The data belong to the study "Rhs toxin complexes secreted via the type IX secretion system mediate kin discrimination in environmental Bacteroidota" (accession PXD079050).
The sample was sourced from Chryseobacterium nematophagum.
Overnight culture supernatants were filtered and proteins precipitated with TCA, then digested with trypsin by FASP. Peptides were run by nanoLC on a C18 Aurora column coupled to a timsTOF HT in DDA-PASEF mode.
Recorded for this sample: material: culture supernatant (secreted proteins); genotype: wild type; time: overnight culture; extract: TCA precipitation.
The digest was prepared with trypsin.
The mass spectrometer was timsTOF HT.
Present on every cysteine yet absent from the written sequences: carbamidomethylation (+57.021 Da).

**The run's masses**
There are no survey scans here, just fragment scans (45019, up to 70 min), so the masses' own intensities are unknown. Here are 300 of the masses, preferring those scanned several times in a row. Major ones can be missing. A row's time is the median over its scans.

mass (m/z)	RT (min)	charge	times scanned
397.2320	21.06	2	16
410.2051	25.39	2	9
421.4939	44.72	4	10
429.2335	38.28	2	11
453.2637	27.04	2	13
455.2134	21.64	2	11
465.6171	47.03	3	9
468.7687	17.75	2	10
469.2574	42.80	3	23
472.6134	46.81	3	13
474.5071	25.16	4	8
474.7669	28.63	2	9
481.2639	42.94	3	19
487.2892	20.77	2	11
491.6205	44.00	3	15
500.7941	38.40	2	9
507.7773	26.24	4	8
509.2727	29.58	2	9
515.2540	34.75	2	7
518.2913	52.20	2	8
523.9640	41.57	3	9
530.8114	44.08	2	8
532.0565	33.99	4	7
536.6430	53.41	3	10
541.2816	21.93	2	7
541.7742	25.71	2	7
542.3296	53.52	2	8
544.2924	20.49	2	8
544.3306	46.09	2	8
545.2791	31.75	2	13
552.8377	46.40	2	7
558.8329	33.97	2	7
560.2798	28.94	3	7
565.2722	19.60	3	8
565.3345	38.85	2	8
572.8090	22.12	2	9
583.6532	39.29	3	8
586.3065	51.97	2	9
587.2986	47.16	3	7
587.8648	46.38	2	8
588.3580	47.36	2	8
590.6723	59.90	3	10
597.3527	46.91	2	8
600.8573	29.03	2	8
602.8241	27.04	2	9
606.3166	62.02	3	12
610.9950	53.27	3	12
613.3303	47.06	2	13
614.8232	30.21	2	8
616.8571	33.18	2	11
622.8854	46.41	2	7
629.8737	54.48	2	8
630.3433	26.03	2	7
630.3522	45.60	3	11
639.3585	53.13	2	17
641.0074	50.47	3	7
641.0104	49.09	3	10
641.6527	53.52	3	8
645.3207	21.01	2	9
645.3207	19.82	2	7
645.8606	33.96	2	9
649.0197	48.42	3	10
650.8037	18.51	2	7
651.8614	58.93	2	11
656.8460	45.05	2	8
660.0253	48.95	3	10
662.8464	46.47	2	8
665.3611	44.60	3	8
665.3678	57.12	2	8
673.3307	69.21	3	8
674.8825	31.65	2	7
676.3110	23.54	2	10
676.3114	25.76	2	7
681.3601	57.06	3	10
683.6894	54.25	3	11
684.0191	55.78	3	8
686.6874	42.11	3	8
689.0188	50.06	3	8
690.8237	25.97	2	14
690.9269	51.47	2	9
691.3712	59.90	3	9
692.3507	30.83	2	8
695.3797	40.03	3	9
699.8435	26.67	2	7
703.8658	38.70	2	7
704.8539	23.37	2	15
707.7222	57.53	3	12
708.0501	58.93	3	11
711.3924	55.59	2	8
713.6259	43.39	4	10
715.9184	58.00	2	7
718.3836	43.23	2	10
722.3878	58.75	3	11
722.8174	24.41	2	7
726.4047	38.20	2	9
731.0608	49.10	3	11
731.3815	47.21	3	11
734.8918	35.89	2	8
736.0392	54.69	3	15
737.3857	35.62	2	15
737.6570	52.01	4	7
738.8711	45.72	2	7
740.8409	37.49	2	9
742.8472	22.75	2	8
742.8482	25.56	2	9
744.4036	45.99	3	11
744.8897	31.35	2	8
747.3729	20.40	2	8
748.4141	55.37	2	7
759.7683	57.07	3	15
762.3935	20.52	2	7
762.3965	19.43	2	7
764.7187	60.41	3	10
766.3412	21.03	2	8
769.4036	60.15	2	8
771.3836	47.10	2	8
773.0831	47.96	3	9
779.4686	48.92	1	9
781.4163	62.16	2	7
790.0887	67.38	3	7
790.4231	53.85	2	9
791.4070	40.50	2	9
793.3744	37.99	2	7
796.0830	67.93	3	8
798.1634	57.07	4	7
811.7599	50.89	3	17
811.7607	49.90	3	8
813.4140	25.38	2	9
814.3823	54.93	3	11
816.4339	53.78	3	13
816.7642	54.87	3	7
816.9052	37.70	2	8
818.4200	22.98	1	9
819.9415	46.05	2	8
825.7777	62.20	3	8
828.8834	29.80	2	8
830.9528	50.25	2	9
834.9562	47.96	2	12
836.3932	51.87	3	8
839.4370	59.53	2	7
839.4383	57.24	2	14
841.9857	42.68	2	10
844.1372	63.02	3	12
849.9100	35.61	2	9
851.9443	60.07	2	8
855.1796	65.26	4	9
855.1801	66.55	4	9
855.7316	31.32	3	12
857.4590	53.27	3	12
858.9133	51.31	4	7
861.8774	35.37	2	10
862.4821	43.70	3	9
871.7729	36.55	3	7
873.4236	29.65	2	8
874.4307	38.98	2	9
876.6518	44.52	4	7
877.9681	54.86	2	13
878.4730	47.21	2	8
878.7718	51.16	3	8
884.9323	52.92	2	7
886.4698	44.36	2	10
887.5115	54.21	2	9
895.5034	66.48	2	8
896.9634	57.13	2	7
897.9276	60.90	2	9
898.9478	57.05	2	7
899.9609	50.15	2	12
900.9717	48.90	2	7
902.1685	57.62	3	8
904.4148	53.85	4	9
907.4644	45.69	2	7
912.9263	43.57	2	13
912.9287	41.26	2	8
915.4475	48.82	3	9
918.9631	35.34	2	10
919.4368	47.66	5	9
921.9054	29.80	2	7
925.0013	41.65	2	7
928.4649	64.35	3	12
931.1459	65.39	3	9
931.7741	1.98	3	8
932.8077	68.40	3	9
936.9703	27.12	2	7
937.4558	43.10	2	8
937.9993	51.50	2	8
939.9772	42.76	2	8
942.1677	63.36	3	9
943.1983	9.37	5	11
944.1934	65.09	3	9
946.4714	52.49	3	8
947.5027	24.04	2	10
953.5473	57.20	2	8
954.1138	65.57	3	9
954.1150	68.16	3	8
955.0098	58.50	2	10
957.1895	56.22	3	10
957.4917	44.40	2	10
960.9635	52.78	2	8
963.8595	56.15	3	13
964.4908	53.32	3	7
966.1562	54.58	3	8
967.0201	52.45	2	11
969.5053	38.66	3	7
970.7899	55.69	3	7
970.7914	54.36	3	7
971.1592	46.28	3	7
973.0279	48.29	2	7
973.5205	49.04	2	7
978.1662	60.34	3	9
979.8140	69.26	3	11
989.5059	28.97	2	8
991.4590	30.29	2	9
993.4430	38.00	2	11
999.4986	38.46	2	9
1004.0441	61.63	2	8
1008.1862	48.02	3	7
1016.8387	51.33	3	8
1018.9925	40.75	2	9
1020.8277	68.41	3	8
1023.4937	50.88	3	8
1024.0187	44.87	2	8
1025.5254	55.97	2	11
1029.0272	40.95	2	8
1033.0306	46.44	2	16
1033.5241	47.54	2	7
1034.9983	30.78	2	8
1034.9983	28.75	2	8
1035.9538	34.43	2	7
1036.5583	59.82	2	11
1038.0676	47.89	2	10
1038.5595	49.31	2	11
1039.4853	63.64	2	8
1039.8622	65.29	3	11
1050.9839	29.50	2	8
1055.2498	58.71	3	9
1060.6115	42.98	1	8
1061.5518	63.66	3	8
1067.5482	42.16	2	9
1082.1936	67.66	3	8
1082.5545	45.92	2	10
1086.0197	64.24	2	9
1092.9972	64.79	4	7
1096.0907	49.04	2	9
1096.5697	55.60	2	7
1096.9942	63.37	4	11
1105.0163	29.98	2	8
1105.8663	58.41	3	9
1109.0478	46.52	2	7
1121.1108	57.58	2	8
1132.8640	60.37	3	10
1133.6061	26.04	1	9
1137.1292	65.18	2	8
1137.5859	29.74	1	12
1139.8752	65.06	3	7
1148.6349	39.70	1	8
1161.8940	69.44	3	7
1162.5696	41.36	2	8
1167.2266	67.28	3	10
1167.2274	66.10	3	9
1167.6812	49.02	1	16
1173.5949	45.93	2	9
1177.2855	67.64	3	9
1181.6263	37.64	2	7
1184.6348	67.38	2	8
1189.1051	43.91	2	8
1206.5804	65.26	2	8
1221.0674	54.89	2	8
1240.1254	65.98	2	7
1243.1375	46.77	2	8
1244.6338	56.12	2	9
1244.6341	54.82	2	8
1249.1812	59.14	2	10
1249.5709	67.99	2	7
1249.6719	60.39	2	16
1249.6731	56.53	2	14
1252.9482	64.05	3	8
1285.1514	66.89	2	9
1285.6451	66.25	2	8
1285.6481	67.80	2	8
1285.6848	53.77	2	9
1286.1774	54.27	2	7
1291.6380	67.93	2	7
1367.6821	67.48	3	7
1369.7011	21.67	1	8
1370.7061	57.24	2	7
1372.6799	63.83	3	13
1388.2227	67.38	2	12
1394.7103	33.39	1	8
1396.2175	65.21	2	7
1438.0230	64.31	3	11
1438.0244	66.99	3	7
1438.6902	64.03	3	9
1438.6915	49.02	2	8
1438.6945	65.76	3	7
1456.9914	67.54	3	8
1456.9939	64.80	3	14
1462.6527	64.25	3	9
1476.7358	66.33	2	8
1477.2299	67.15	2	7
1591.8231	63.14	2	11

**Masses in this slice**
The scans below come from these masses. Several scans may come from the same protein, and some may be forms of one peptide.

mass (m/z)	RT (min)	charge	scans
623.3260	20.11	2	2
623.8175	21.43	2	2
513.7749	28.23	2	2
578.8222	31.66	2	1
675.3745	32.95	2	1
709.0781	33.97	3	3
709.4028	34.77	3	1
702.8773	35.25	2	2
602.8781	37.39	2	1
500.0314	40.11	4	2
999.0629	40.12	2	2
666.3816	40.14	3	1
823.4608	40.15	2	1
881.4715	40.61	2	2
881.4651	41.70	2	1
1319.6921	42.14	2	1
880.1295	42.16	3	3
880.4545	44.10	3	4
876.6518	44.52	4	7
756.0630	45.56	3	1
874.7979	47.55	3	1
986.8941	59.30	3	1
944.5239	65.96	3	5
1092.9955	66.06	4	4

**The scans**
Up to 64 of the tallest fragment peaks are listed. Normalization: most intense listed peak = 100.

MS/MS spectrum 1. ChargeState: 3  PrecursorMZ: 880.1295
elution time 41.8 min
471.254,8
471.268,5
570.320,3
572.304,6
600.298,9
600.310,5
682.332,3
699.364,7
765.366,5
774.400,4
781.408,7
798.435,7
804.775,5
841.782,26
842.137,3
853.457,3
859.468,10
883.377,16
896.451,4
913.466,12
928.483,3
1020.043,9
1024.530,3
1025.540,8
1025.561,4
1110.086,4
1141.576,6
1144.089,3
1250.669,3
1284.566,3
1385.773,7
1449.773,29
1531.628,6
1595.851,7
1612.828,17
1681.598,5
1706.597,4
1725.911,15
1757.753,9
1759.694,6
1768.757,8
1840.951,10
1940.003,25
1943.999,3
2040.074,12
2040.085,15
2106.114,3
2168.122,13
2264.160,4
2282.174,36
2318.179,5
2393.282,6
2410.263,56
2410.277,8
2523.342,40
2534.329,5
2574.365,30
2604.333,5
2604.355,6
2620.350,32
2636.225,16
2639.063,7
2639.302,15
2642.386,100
Assignment: DIKNEVVDIYPTQVKDVM(+15.99)TISSK
Conf.: 99%
Ion assignments: 2410.263 y21 | 2523.342 y22 | 2282.174 y20 | 1449.773 y13 | 841.782 y22+++ | 1940.003 y17 | 1612.828 y14 | 1725.911 y15 | 2168.122 y19 | 913.466 b8 | 2040.074 b18-CH4SO | 1840.951 y16 | 600.298 b5 | 1020.043 y18++ | 471.254 b4 | 699.364 b6 | 781.408 y7 | 798.435 b7 | 1385.773 y13-CH4SO | 1141.576 y20++ | 572.304 a5 | 2318.179 b20 | 2264.160 y20-H2O | 896.451 y8 | 682.332 y6 | 1024.530 y9

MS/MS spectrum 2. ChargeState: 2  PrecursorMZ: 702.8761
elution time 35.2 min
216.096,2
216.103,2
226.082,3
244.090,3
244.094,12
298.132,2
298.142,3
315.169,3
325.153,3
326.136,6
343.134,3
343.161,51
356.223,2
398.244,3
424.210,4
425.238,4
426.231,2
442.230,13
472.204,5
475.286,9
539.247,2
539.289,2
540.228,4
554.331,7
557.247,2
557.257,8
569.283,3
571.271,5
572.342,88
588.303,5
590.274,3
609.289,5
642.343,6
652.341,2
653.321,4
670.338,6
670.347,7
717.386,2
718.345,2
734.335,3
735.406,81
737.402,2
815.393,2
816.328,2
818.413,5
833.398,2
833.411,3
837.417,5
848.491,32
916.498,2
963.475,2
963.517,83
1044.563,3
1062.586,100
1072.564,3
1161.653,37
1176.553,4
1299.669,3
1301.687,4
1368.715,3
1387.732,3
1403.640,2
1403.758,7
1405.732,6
Assignment: NEVVDIYPTQVK
Conf.: 99%
Ion assignments: 1062.586 y9 | 572.342 y5 | 963.517 y8 | 735.406 y6 | 343.161 b3 | 1161.653 y10 | 848.491 y7 | 442.230 b4 | 244.094 b2 | 475.286 y4 | 557.257 b5 | 554.331 y5-H2O | 670.338 b6 | 642.343 a6 | 326.136 b3-NH3 | 653.321 b6-NH3 | 540.228 b5-NH3 | 325.153 b3-H2O | 226.082 b2-H2O | 315.169 a3 | 216.096 a2 | 833.398 b7 | 815.393 b7-H2O | 539.247 b5-H2O

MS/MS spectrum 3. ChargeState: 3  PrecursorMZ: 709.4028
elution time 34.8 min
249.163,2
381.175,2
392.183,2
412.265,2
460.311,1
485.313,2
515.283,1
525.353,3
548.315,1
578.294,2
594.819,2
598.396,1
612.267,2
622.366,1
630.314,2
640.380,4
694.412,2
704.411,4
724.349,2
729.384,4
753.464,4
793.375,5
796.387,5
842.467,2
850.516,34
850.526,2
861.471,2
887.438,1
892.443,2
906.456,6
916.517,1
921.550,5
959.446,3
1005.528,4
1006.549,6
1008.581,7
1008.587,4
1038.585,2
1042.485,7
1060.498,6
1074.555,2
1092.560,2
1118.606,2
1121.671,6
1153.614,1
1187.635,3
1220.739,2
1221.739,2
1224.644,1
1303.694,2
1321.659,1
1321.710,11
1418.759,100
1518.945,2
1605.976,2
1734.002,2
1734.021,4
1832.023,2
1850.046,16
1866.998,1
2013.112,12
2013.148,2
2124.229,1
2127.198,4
Assignment: IYDESGKLVLSAPLN(+0.98)IHKK
Conf.: 99%
Ion assignments: 850.516 y7 | 1850.046 y17 | 2013.112 y18 | 1008.581 y9 | 906.456 b8 | 1121.671 y10 | 921.550 y8 | 793.375 b7 | 1005.528 b9 | 704.411 int(PLN(+0.98)IHK) | 640.380 y5 | 753.464 y6 | 1187.635 b11-H2O | 525.353 y4 | 1605.976 y15 | 1118.606 b10 | 1221.739 y11 isotope | 392.183 b3 | 249.163 a2 | 412.265 y3 | 594.819 b11-NH3++ | 1832.023 y17-H2O | 1220.739 y11 | 1518.945 y14 | 916.517 y17-H2O++

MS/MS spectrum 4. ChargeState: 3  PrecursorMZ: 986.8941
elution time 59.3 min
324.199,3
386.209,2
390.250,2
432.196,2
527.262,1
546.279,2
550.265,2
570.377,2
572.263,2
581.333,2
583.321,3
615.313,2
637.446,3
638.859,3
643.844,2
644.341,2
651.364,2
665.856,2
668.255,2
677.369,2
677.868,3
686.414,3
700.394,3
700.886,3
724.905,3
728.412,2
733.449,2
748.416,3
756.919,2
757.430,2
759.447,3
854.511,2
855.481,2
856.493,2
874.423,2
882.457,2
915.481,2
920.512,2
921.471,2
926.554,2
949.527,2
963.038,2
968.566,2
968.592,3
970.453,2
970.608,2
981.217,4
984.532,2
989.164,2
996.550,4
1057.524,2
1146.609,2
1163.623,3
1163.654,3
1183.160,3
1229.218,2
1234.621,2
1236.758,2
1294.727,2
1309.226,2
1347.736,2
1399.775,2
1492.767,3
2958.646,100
Assignment: KEINLSGIIPGNYIVAIETTTQTINKK
Conf.: 90%
Ion assignments: 2958.646 prec | 981.217 prec-NH3+++ | 1163.623 y10 | 638.859 y11++ | 700.394 b13++ | 748.416 b14-NH3++ | 968.566 b9 | 1399.775 b13 | 665.856 y12-NH3++ | 1347.736 y12 | 756.919 b14++ | 963.038 b18++ | 581.333 b5-NH3 | 1146.609 y10-NH3 | 855.481 b8 | 1294.727 y24++

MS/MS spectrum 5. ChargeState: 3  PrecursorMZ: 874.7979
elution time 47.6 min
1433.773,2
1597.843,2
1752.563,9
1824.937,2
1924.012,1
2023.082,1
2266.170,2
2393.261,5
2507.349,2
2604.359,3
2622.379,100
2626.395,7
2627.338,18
Relative to scan 1, the neutral mass is about 15.99 Da lighter. Shifted by that mass: scan 1's y13 to 1433.773, y16 to 1824.937, y17 to 1924.012, y20 to 2266.170, y22 to 2507.349.
Assignment: DIKNEVVDIYPTQVKDVMTISSK
Conf.: 90%
Ion assignments: 2622.379 prec | 2507.349 y22 | 1433.773 y13 | 2266.170 y20 | 1824.937 y16 | 1924.012 y17 | 2023.082 y18

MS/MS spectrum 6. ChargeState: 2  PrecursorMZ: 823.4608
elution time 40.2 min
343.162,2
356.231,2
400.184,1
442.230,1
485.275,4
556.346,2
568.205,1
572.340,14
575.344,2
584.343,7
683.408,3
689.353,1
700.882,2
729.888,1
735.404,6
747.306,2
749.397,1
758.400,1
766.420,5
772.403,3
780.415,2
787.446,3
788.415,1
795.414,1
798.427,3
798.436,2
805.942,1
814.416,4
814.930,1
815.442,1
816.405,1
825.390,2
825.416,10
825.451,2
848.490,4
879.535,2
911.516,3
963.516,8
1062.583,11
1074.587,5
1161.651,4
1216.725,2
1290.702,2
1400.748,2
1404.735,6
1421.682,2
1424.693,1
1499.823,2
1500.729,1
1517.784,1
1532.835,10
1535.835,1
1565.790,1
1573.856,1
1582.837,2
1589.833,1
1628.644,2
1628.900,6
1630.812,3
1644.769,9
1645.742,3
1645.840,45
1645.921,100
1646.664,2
Against scan 2, the neutral mass is about 241.17 Da heavier. Recurring here: that scan's y5, y6, y7, y8, y9 and y10. Moved by the same mass: that scan's b2 to 485.275 (b4 here), b3 to 584.343 (b5 here), b4 to 683.408 (b6 here), b5 to 798.436 (b7 here), b6 to 911.516 (b8 here).
Assignment: IKNEVVDIYPTQVK
Conf.: 99%
Ion assignments: 1645.921 prec | 572.340 y5 | 1062.583 y9 | 1532.835 y13 | 963.516 y8 | 584.343 b5 | 735.404 y6 | 1404.735 y12 | 1074.587 b9 | 485.275 b4 | 848.490 y7 | 1161.651 y10 | 911.516 b8 | 683.408 b6 | 700.882 b12++ | 343.162 int(NEV) | 1290.702 y11 | 798.436 b7 | 1499.823 b13 | 1400.748 b12 | 556.346 a5 | 780.415 b7-H2O | 356.231 b3 | 758.400 y13-NH3++ | 442.230 int(NEVV)

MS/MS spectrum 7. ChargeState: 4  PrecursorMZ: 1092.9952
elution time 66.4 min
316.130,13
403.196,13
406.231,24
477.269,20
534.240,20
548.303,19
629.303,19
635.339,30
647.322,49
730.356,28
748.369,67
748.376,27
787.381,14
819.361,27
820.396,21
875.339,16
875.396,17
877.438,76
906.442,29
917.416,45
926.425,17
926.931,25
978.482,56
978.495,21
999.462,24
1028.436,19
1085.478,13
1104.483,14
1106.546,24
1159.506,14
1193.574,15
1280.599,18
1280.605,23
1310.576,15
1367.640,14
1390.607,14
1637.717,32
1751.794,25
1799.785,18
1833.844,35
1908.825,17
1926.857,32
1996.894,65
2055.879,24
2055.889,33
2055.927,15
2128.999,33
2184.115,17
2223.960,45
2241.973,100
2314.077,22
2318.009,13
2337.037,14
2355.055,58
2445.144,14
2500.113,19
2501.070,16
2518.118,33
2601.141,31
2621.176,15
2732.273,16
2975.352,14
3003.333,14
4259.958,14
Assignment: no peptide assigned

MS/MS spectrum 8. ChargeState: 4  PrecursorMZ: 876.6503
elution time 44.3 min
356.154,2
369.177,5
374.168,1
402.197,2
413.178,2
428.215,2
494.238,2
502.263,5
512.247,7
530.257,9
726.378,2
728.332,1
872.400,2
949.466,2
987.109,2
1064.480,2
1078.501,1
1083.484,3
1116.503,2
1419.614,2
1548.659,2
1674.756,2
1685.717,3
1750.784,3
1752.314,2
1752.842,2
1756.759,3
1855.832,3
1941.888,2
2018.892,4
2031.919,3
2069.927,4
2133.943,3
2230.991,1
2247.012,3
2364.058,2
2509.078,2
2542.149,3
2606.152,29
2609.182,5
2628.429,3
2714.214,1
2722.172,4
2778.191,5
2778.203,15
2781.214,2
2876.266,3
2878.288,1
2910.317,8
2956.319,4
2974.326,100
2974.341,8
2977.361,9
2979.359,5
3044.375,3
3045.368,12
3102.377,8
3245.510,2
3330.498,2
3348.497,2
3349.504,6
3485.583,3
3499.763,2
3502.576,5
Assignment: none found

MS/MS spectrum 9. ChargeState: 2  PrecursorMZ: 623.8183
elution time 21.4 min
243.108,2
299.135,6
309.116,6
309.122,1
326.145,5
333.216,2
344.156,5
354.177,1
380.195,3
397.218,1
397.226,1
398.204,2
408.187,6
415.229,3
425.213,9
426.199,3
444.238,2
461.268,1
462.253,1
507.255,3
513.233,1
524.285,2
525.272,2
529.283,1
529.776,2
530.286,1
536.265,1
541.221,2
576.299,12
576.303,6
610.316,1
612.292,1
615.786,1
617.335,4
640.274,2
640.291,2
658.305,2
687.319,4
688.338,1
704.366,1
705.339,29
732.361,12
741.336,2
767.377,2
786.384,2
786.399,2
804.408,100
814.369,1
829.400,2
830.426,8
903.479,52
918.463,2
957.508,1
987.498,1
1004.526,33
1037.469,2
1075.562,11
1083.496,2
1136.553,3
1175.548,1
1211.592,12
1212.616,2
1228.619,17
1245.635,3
Assignment: GNATVVENQ(+0.98)SVK
Conf.: 60%
Also possible: GNATVVEN(+0.98)QSVK - 40%
Positional isomers that this scan does not fully resolve.
Ion assignments (best match): 804.408 y7 | 903.479 y8 | 1004.526 y9 | 705.339 y6 | 576.299 y5 | 1075.562 y10 | 425.213 b5-H2O | 326.145 b4-H2O | 344.156 b4 | 426.199 b5-NH3 | 1083.496 b11-NH3 | 524.285 b6-H2O | 333.216 y3 | 243.108 b3 | 529.776 y10-NH3++ | 786.399 y7-H2O | 525.272 b6-NH3 | 462.253 y4 | 987.498 y9-NH3 | 529.283 y10-H2O++

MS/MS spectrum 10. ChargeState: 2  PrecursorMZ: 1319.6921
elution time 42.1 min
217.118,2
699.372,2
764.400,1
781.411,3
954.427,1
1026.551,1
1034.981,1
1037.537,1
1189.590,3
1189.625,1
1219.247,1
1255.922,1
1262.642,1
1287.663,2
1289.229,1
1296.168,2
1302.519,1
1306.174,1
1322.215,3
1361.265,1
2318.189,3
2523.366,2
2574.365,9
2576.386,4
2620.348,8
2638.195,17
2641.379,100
The same neutral mass as scan 1, in a different charge state and at about the same time. Shared peaks include that scan's b6, b20, y7 and y22.
Assignment: DIKNEVVDIYPTQVKDVM(+15.99)TISSK
Conf.: 90%
Ion assignments: 781.411 y7 | 2318.189 b20 | 2523.366 y22 | 699.372 b6 | 217.118 y2-NH3 | 1189.625 b10 | 1026.551 b9 | 764.400 y7-NH3

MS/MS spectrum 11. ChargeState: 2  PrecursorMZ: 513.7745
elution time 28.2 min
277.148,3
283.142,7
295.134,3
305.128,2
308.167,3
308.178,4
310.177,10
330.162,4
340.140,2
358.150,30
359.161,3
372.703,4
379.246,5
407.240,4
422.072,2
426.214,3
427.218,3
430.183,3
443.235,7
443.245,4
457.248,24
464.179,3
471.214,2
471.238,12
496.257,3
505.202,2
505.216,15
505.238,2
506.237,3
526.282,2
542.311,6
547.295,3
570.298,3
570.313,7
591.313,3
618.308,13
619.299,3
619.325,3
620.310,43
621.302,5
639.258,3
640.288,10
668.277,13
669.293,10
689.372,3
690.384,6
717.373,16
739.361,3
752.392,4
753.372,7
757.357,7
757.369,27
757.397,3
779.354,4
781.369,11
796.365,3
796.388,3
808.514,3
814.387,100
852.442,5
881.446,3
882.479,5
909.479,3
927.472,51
Assignment: VLGHYFYK
Conf.: 99%
Ion assignments: 814.387 y6 | 927.472 y7 | 620.310 y4 | 358.150 int(GHY) | 757.369 y5 | 457.248 y3 | 717.373 b6 | 505.216 int(GHYF) | 471.238 int(LGHY) | 310.177 y2 | 542.311 a5 | 379.246 a4 | 407.240 b4 | 570.298 b5

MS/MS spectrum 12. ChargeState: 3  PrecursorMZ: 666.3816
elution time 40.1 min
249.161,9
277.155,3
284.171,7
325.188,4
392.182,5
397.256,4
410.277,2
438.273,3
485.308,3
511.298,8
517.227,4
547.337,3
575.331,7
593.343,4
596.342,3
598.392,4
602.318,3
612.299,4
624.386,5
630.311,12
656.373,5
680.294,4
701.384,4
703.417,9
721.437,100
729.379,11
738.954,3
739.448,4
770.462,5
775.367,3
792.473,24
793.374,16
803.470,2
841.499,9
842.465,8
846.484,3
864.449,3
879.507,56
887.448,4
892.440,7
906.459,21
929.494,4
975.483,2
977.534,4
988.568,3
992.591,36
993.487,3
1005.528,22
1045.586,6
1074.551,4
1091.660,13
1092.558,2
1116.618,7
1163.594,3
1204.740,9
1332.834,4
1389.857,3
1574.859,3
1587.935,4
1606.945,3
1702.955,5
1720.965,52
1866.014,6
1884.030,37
Relative to scan 3, the neutral mass is about 129.06 Da lighter. The peaks in common include that scan's b3, b7, b8 and b9. Shifted by that mass: scan 3's y6 to 624.386 (y5 here), y7 to 721.437 (y6 here), y8 to 792.473 (y7 here), y9 to 879.507 (y8 here), y10 to 992.591 (y9 here).
Assignment: IYDESGKLVLSAPLNIHK
Conf.: 99%
Ion assignments: 721.437 y6 | 879.507 y8 | 1720.965 y16 | 1884.030 y17 | 992.591 y9 | 792.473 y7 | 1005.528 b9 | 906.459 b8 | 793.374 b7 | 1091.660 y10 | 249.161 a2 | 1204.740 y11 | 511.298 y4 | 284.171 y2 | 575.331 int(PLNIH) | 1866.014 y17-H2O | 1702.955 y16-H2O | 624.386 y5 | 392.182 b3 | 977.534 a9 | 325.188 int(PLN) | 397.256 y3 | 1587.935 y15-H2O | 1332.834 y12 | 739.448 y14++ isotope | 277.155 b2 | 438.273 int(PLNI) | 1389.857 y13 | 775.367 b7-H2O | 738.954 y14++ | 803.470 y15++

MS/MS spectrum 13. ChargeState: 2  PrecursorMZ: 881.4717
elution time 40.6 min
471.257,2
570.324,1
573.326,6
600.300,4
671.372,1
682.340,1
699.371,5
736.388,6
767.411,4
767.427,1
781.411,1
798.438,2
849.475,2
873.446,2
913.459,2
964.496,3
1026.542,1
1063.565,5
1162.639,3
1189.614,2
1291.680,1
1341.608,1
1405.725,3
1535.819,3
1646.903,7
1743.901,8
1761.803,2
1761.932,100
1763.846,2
Against scan 5, this peptide measures about 860.44 Da lighter. Shifted by that mass: that scan's y13 to 573.326 (y5 here), y16 to 964.496 (y8 here), y17 to 1063.565 (y9 here), y18 to 1162.639 (y10 here), y20 to 1405.725 (y12 here).
Assignment: DIKNEVVDIYPTQ(+0.98)VK
Conf.: 95%
Ion assignments: 1761.932 prec | 1646.903 y14 | 736.388 y6 | 573.326 y5 | 1063.565 y9 | 699.371 b6 | 767.411 y13++ | 600.300 b5 | 1162.639 y10 | 964.496 y8 | 1405.725 y12 | 798.438 b7 | 471.257 b4 | 849.475 y7 | 913.459 b8 | 1189.614 b10 | 1291.680 y11 | 1026.542 b9 | 671.372 a6 | 781.411 b7-NH3 | 682.340 b6-NH3

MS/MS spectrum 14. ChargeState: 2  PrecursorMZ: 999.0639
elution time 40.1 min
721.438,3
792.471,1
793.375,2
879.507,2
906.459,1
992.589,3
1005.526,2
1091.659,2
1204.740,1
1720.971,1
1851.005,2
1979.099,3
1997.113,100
Same neutral mass as scan 12, in a different charge state and at about the same time. Shared peaks include that scan's b9, y6, y7, y8, y9, y10, y11 and y16.
Assignment: IYDESGKLVLSAPLNIHK
Conf.: 90%
Ion assignments: 1997.113 prec | 721.438 y6 | 992.589 y9 | 1851.005 b17 | 1005.526 b9 | 879.507 y8 | 793.375 b7 | 1091.659 y10 | 792.471 y7 | 1720.971 y16 | 906.459 b8 | 1204.740 y11

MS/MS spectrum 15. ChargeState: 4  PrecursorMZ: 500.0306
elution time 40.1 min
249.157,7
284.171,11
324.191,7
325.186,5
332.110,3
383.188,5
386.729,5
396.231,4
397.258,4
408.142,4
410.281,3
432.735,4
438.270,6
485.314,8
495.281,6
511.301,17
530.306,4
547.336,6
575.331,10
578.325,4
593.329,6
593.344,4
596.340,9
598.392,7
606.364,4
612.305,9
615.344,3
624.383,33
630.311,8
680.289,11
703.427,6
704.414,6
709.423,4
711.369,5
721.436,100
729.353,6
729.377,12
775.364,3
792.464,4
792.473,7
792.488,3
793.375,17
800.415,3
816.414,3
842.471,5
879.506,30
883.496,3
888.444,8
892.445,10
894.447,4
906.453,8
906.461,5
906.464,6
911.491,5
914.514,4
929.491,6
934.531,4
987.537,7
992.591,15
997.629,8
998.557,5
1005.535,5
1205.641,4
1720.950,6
The same neutral mass as scan 14, in a different charge state and at about the same time. Recurring here: that scan's b7, b8, b9, y6, y7, y8, y9 and y16.
Assignment: IYDESGKLVLSAPLNIHK
Conf.: 99%
Ion assignments: 721.436 y6 | 624.383 y5 | 879.506 y8 | 793.375 b7 | 511.301 y4 | 992.591 y9 | 284.171 y2 | 575.331 int(PLNIH) | 888.444 b8-H2O | 792.473 y7 | 249.157 a2 | 704.414 y6-NH3 | 1720.950 y16 | 438.270 int(PLNI) | 1005.535 b9 | 906.461 b8 | 325.186 int(PLN) | 1205.641 b11 | 397.258 y3 | 408.142 int(YDE) | 775.364 b7-H2O | 332.110 int(DES)

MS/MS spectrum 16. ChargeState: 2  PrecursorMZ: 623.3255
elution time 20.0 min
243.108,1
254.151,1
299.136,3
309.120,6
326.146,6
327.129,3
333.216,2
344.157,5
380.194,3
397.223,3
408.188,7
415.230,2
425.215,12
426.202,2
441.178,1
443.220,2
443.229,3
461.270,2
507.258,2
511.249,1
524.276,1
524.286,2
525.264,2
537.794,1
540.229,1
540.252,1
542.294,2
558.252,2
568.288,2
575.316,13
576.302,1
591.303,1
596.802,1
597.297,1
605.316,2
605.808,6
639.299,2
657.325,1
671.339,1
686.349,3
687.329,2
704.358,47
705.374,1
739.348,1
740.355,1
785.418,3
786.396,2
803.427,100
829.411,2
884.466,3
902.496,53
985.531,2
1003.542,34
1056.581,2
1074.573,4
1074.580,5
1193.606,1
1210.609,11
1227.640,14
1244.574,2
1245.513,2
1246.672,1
Assignment: GNATVVENQSVK
Conf.: 99%
Ion assignments: 803.427 y7 | 902.496 y8 | 704.358 y6 | 1003.542 y9 | 575.316 y5 | 425.215 b5-H2O | 326.146 b4-H2O | 1074.580 y10 | 344.157 b4 | 785.418 y7-H2O | 327.129 b4-NH3 | 686.349 y6-H2O | 443.229 b5 | 461.270 y4 | 426.202 b5-NH3 | 542.294 b6 | 415.230 a5 | 786.396 y7-NH3 | 687.329 y6-NH3 | 333.216 y3 | 985.531 y9-H2O | 525.264 b6-NH3 | 524.286 b6-H2O | 671.339 b7 | 537.794 y10++ | 243.108 b3

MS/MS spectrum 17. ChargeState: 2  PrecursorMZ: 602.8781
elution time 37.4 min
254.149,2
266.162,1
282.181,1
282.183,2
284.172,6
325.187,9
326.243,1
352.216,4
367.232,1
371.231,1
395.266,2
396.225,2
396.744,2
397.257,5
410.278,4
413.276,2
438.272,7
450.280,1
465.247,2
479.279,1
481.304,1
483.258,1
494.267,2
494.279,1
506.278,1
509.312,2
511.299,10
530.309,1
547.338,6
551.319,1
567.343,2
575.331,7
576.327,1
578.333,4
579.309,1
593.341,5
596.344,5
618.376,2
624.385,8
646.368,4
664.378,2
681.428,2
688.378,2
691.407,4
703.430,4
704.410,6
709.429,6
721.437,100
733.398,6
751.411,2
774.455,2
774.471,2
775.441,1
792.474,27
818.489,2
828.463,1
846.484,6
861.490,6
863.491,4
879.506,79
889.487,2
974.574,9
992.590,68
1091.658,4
Relative to scan 15, the neutral mass is about 792.35 Da lighter. The peaks in common include scan 15's y2, y3, y4, y5, y6, y7, y8 and y9.
Assignment: LVLSAPLNIHK
Conf.: 99%
Ion assignments: 721.437 y6 | 879.506 y8 | 992.590 y9 | 792.474 y7 | 511.299 y4 | 974.574 y9-H2O | 325.187 int(PLN) | 624.385 y5 | 575.331 int(PLNIH) | 438.272 int(PLNI) | 704.410 y6-NH3 | 284.172 y2 | 861.490 y8-H2O | 397.257 y3 | 1091.658 y10 | 395.266 b4-H2O | 396.225 int(APLN) | 413.276 b4 | 396.744 y7++ | 326.243 b3 | 775.441 y7-NH3 | 282.181 int(APL) | 266.162 y2-H2O | 371.231 int(VLSA)

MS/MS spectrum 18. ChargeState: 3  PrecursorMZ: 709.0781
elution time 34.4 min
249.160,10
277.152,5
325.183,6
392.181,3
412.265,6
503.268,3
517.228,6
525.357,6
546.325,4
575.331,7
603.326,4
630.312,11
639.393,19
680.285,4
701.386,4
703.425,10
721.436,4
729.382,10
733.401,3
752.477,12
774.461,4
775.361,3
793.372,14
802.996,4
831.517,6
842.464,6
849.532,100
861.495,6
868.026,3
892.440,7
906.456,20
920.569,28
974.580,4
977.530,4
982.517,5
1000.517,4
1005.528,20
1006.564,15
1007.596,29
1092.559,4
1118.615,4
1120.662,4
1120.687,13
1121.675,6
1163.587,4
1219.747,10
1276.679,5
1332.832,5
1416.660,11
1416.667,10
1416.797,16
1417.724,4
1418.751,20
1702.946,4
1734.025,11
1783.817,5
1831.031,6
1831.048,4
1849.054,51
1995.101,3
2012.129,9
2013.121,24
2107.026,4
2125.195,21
Compared with scan 3, the neutral mass is about 0.97 Da lighter. Shared peaks include that scan's b3, b7, b8, b9, b10, y3 and y4. Moved by the same mass: scan 3's y5 to 639.393, y6 to 752.477, y7 to 849.532, y8 to 920.569, y9 to 1007.596.
Assignment: IYDESGKLVLSAPLNIHKK
Conf.: 99%
Ion assignments: 849.532 y7 | 1849.054 y17 | 1007.596 y9 | 920.569 y8 | 2125.195 prec | 1005.528 b9 | 906.456 b8 | 639.393 y5 | 1006.564 y18++ | 793.372 b7 | 1120.687 y10 | 752.477 y6 | 1734.025 y16 | 703.425 int(PLNIHK) | 249.160 a2 | 1219.747 y11 | 2012.129 y18 | 575.331 int(PLNIH) | 412.265 y3 | 525.357 y4 | 1332.832 y12 | 277.152 b2 | 1276.679 b12 | 977.530 a9 | 603.326 b11++ | 1831.048 y17-H2O | 1118.615 b10 | 802.996 y15++ | 775.361 b7-H2O | 392.181 b3 | 1995.101 y18-NH3 | 503.268 b9++

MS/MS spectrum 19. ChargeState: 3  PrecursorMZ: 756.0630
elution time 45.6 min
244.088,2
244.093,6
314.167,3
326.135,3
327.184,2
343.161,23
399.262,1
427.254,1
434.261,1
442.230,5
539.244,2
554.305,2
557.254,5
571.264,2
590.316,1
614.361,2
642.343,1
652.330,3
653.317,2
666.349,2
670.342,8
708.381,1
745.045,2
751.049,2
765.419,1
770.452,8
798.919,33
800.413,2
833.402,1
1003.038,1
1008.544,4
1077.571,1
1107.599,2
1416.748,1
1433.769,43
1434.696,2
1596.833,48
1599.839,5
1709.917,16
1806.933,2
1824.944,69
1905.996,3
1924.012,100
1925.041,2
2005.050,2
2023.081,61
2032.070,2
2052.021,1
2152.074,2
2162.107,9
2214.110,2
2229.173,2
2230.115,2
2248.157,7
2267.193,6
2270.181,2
Compared with scan 5, this peptide measures about 356.20 Da lighter. Recurring here: that scan's y13, y16, y17 and y18.
Assignment: NEVVDIYPTQVKDVMTISSK
Conf.: 99%
Ion assignments: 1924.012 y17 | 1824.944 y16 | 2023.081 y18 | 1596.833 y14 | 1433.769 y13 | 798.919 y14++ | 343.161 b3 | 1709.917 y15 | 670.342 b6 | 244.093 b2 | 557.254 b5 | 442.230 b4 | 1008.544 y9 | 1905.996 y17-H2O | 326.135 b3-NH3 | 652.330 b6-H2O | 539.244 b5-H2O | 666.349 y6 | 653.317 b6-NH3 | 554.305 y10++ | 1806.933 y16-H2O | 1107.599 y10 | 427.254 int(VVDI) | 1003.038 y18-H2O++ | 1416.748 y13-NH3 | 642.343 a6 | 833.402 b7 | 434.261 y4 | 708.381 y13-H2O++ | 765.419 y7

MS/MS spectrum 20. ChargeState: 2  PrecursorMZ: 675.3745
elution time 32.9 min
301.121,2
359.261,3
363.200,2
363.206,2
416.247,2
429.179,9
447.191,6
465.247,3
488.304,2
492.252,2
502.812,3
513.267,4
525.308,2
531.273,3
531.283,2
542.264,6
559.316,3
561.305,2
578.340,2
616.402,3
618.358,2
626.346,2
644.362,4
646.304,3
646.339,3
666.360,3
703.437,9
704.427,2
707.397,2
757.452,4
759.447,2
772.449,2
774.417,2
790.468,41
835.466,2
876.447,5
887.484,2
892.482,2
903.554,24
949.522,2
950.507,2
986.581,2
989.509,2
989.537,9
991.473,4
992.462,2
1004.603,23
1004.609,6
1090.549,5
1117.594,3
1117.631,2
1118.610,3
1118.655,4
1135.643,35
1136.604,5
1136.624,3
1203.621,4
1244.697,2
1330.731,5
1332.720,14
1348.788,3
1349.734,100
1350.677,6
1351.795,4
Assignment: DVMTISSKEVLK
Conf.: 99%
Ion assignments: 1349.734 prec | 790.468 y7 | 1135.643 y10 | 903.554 y8 | 1004.603 y9 | 703.437 y6 | 429.179 b4-H2O | 447.191 b4 | 542.264 b5-H2O | 1090.549 b10 | 1203.621 b11 | 991.473 b9 | 559.316 y10-H2O++ | 616.402 y5 | 666.360 prec-H2O++ | 502.812 y9++ | 1118.610 y10-NH3 | 359.261 y3 | 488.304 y4 | 986.581 y9-H2O | 772.449 y7-H2O | 1117.631 y10-H2O

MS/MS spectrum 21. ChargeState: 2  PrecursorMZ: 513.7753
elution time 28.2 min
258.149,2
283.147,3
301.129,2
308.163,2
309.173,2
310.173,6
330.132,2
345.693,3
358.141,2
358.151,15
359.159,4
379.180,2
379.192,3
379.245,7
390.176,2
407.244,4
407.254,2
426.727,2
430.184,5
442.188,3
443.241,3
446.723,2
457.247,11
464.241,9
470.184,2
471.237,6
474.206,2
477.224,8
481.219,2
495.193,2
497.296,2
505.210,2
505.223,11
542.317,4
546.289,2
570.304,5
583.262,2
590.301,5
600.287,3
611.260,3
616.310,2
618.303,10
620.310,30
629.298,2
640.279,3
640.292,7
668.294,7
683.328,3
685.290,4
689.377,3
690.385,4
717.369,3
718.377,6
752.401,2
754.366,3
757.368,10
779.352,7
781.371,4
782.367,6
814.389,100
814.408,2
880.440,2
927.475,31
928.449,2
Same precursor as scan 11 and at about the same time. The peaks in common include that scan's b5, b6, y2, y3, y4, y5, y6 and y7.
Assignment: VLGHYFYK
Conf.: 99%
Ion assignments: 814.389 y6 | 927.475 y7 | 620.310 y4 | 358.151 int(GHY) | 457.247 y3 | 505.223 int(GHYF) | 757.368 y5 | 464.241 y7++ | 379.245 a4 | 471.237 int(LGHY) | 310.173 y2 | 570.304 b5 | 407.244 b4 | 689.377 a6 | 611.260 int(HYFY) | 717.369 b6 | 379.192 y5++ | 301.129 int(HY) | 474.206 int(YFY) | 880.440 b7

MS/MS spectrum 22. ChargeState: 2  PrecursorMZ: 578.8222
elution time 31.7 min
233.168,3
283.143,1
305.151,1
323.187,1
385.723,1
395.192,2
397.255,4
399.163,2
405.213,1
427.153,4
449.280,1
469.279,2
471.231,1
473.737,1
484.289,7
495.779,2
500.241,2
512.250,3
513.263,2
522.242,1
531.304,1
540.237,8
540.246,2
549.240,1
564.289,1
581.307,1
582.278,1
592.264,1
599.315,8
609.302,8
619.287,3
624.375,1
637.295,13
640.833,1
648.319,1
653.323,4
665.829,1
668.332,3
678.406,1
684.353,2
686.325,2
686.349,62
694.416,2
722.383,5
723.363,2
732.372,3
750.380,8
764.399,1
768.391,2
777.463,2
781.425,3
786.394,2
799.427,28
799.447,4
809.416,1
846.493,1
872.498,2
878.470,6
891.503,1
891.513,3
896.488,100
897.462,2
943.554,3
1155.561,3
Assignment: FIPLSDSHLK
Conf.: 99%
Ion assignments: 896.488 y8 | 686.349 y6 | 799.427 y7 | 637.295 int(PLSDSH) | 599.315 y5 | 484.289 y4 | 878.470 y8-H2O | 397.255 y3 | 233.168 a2 | 668.332 y6-H2O | 781.425 y7-H2O | 581.307 y5-H2O

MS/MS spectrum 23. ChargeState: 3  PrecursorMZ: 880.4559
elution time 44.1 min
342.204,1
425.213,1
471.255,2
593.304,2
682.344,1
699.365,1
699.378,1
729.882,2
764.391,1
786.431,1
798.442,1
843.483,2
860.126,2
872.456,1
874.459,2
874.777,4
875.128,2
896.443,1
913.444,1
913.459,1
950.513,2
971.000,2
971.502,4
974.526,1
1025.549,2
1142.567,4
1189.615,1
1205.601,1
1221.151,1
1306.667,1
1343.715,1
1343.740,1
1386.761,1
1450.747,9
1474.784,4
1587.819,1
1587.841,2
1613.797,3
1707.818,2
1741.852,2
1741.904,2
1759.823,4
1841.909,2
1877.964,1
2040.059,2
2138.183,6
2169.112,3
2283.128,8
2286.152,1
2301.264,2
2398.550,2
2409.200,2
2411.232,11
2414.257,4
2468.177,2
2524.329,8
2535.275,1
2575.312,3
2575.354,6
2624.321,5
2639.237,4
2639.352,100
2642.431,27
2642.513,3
Compared with scan 10, this peptide measures about 0.98 Da heavier. The peaks in common include that scan's b6 and b10. Shifted by that mass: scan 10's y22 to 2524.329.
Assignment: DIKNEVVDIYPTQ(+0.98)VKDVM(+15.99)TISSK
Conf.: 90%
Ion assignments: 2639.352 prec | 2411.232 y21 | 1450.747 y13 | 2283.128 y20 | 2524.329 y22 | 874.777 prec-NH3+++ | 1613.797 y14 | 2169.112 y19 | 1841.909 y16 | 2040.059 y18 | 471.255 b4 | 874.459 prec-H2O+++ | 971.000 y17++ | 872.456 b15++ | 798.442 b7 | 896.443 y8 | 913.459 b8 | 682.344 y6 | 1189.615 b10 | 764.391 y7-NH3 | 699.365 b6

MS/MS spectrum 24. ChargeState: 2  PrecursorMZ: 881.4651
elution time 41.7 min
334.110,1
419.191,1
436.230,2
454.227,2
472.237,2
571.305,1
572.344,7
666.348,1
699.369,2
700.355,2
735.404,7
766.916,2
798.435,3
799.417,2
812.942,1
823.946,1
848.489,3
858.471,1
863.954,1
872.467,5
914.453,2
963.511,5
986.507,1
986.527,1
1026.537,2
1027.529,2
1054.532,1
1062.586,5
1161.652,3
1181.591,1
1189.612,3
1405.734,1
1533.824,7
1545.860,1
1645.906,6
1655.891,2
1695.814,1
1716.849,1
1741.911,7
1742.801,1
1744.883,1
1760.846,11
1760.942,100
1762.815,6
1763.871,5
Compared with scan 6, the neutral mass is about 116.01 Da heavier. Recurring here: that scan's y5, y6, y7, y8, y9 and y10. Moved by the same mass: that scan's b3 to 472.237 (b4 here), b5 to 700.355 (b6 here), b6 to 799.417 (b7 here), b7 to 914.453 (b8 here), b8 to 1027.529 (b9 here).
Assignment: DIKN(+0.98)EVVDIYPTQVK
Conf.: 98%
Ion assignments: 1533.824 y13 | 735.404 y6 | 572.344 y5 | 963.511 y8 | 872.467 prec-H2O++ | 1062.586 y9 | 1161.652 y10 | 848.489 y7 | 700.355 b6 | 1027.529 b9 | 914.453 b8 | 472.237 b4 | 799.417 b7 | 454.227 b4-H2O | 1405.734 y12 | 823.946 y14++

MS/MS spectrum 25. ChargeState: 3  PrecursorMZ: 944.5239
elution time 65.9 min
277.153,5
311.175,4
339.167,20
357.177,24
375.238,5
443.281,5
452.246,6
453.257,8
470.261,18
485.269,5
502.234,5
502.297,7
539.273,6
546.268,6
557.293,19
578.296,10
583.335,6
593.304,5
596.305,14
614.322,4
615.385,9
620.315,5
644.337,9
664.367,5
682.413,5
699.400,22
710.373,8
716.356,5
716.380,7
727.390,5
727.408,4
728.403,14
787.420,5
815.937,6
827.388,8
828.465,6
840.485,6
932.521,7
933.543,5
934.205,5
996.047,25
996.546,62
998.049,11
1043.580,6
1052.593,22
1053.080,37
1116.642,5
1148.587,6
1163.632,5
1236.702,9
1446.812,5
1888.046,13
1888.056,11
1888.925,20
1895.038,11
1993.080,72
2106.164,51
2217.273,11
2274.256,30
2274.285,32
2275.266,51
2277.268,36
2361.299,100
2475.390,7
Assignment: EINLSGIIPGNYIVAIETTTQTINKK isolated at M+1
Conf.: 70%
Also possible: EINLSGIIPGN(+0.98)YIVAIETTTQTINKK - 20%
The 1 Da shift has two readings: isotope or deamidation.
Ion assignments (best match): 2361.299 y22 | 996.546 y18++ isotope | 2274.285 y21 | 996.047 y18++ | 357.177 b3 | 1052.593 y19++ | 339.167 b3-H2O | 557.293 b5 | 470.261 b4 | 596.305 b6-H2O | 2217.273 y20 | 710.373 b7-NH3 | 1043.580 y19-H2O++ | 539.273 b5-H2O | 840.485 b8 | 452.246 b4-H2O | 1163.632 y10 | 727.390 b7 | 1446.812 y13 | 933.543 y8 | 614.322 b6

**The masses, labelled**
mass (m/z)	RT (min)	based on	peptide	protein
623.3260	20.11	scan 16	GNATVVENQSVK	Aerolysin family beta-barrel pore-forming toxin (A0A3M7L8C0)
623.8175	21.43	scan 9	GNATVVENQ(+0.98)SVK (site uncertain)	Aerolysin family beta-barrel pore-forming toxin (A0A3M7L8C0)
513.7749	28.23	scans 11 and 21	VLGHYFYK	Aerolysin family beta-barrel pore-forming toxin (A0A3M7L8C0)
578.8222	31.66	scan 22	FIPLSDSHLK	Aerolysin family beta-barrel pore-forming toxin (A0A3M7L8C0)
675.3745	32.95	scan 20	DVMTISSKEVLK	T9SS C-terminal target domain-containing protein (A0A3M7L7F5)
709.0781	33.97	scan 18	IYDESGKLVLSAPLNIHKK	T9SS C-terminal target domain-containing protein (A0A3M7L7F5)
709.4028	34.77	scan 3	IYDESGKLVLSAPLN(+0.98)IHKK	T9SS C-terminal target domain-containing protein (A0A3M7L7F5)
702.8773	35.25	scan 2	NEVVDIYPTQVK	T9SS C-terminal target domain-containing protein (A0A3M7L7F5)
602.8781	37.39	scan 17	LVLSAPLNIHK	T9SS C-terminal target domain-containing protein (A0A3M7L7F5)
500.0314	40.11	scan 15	IYDESGKLVLSAPLNIHK	T9SS C-terminal target domain-containing protein (A0A3M7L7F5)
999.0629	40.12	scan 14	IYDESGKLVLSAPLNIHK	T9SS C-terminal target domain-containing protein (A0A3M7L7F5)
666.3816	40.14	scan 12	IYDESGKLVLSAPLNIHK	T9SS C-terminal target domain-containing protein (A0A3M7L7F5)
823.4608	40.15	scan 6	IKNEVVDIYPTQVK	T9SS C-terminal target domain-containing protein (A0A3M7L7F5)
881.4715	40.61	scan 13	DIKNEVVDIYPTQ(+0.98)VK	T9SS C-terminal target domain-containing protein (A0A3M7L7F5)
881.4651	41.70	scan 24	DIKN(+0.98)EVVDIYPTQVK	T9SS C-terminal target domain-containing protein (A0A3M7L7F5)
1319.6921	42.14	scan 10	DIKNEVVDIYPTQVKDVM(+15.99)TISSK	T9SS C-terminal target domain-containing protein (A0A3M7L7F5)
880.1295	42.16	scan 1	DIKNEVVDIYPTQVKDVM(+15.99)TISSK	T9SS C-terminal target domain-containing protein (A0A3M7L7F5)
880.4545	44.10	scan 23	DIKNEVVDIYPTQ(+0.98)VKDVM(+15.99)TISSK	T9SS C-terminal target domain-containing protein (A0A3M7L7F5)
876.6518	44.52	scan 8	unknown	-
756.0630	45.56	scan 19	NEVVDIYPTQVKDVMTISSK	T9SS C-terminal target domain-containing protein (A0A3M7L7F5)
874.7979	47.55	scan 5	DIKNEVVDIYPTQVKDVMTISSK	T9SS C-terminal target domain-containing protein (A0A3M7L7F5)
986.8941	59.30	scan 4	KEINLSGIIPGNYIVAIETTTQTINKK	T9SS C-terminal target domain-containing protein (A0A3M7L7F5)
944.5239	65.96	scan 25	EINLSGIIPGNYIVAIETTTQTINKK isolated at M+1 (uncertain)	T9SS C-terminal target domain-containing protein (A0A3M7L7F5)
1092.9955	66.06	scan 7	unknown	-

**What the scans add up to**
- Scans 1, 2, 3, 4, 5, 6, 10, 12, 13, 14, 15, 17, 18, 19, 20, 23, 24 and 25: 11 peptides of T9SS C-terminal target domain-containing protein (D1632_17690, A0A3M7L7F5). These scans cover residues 197-223 and 227-271 of its 275 residues.
- Scans 9, 11, 16, 21 and 22: 3 peptides of Aerolysin family beta-barrel pore-forming toxin (D1632_11525, A0A3M7L8C0). These scans cover residues 67-76, 272-279 and 297-308 of its 317 residues.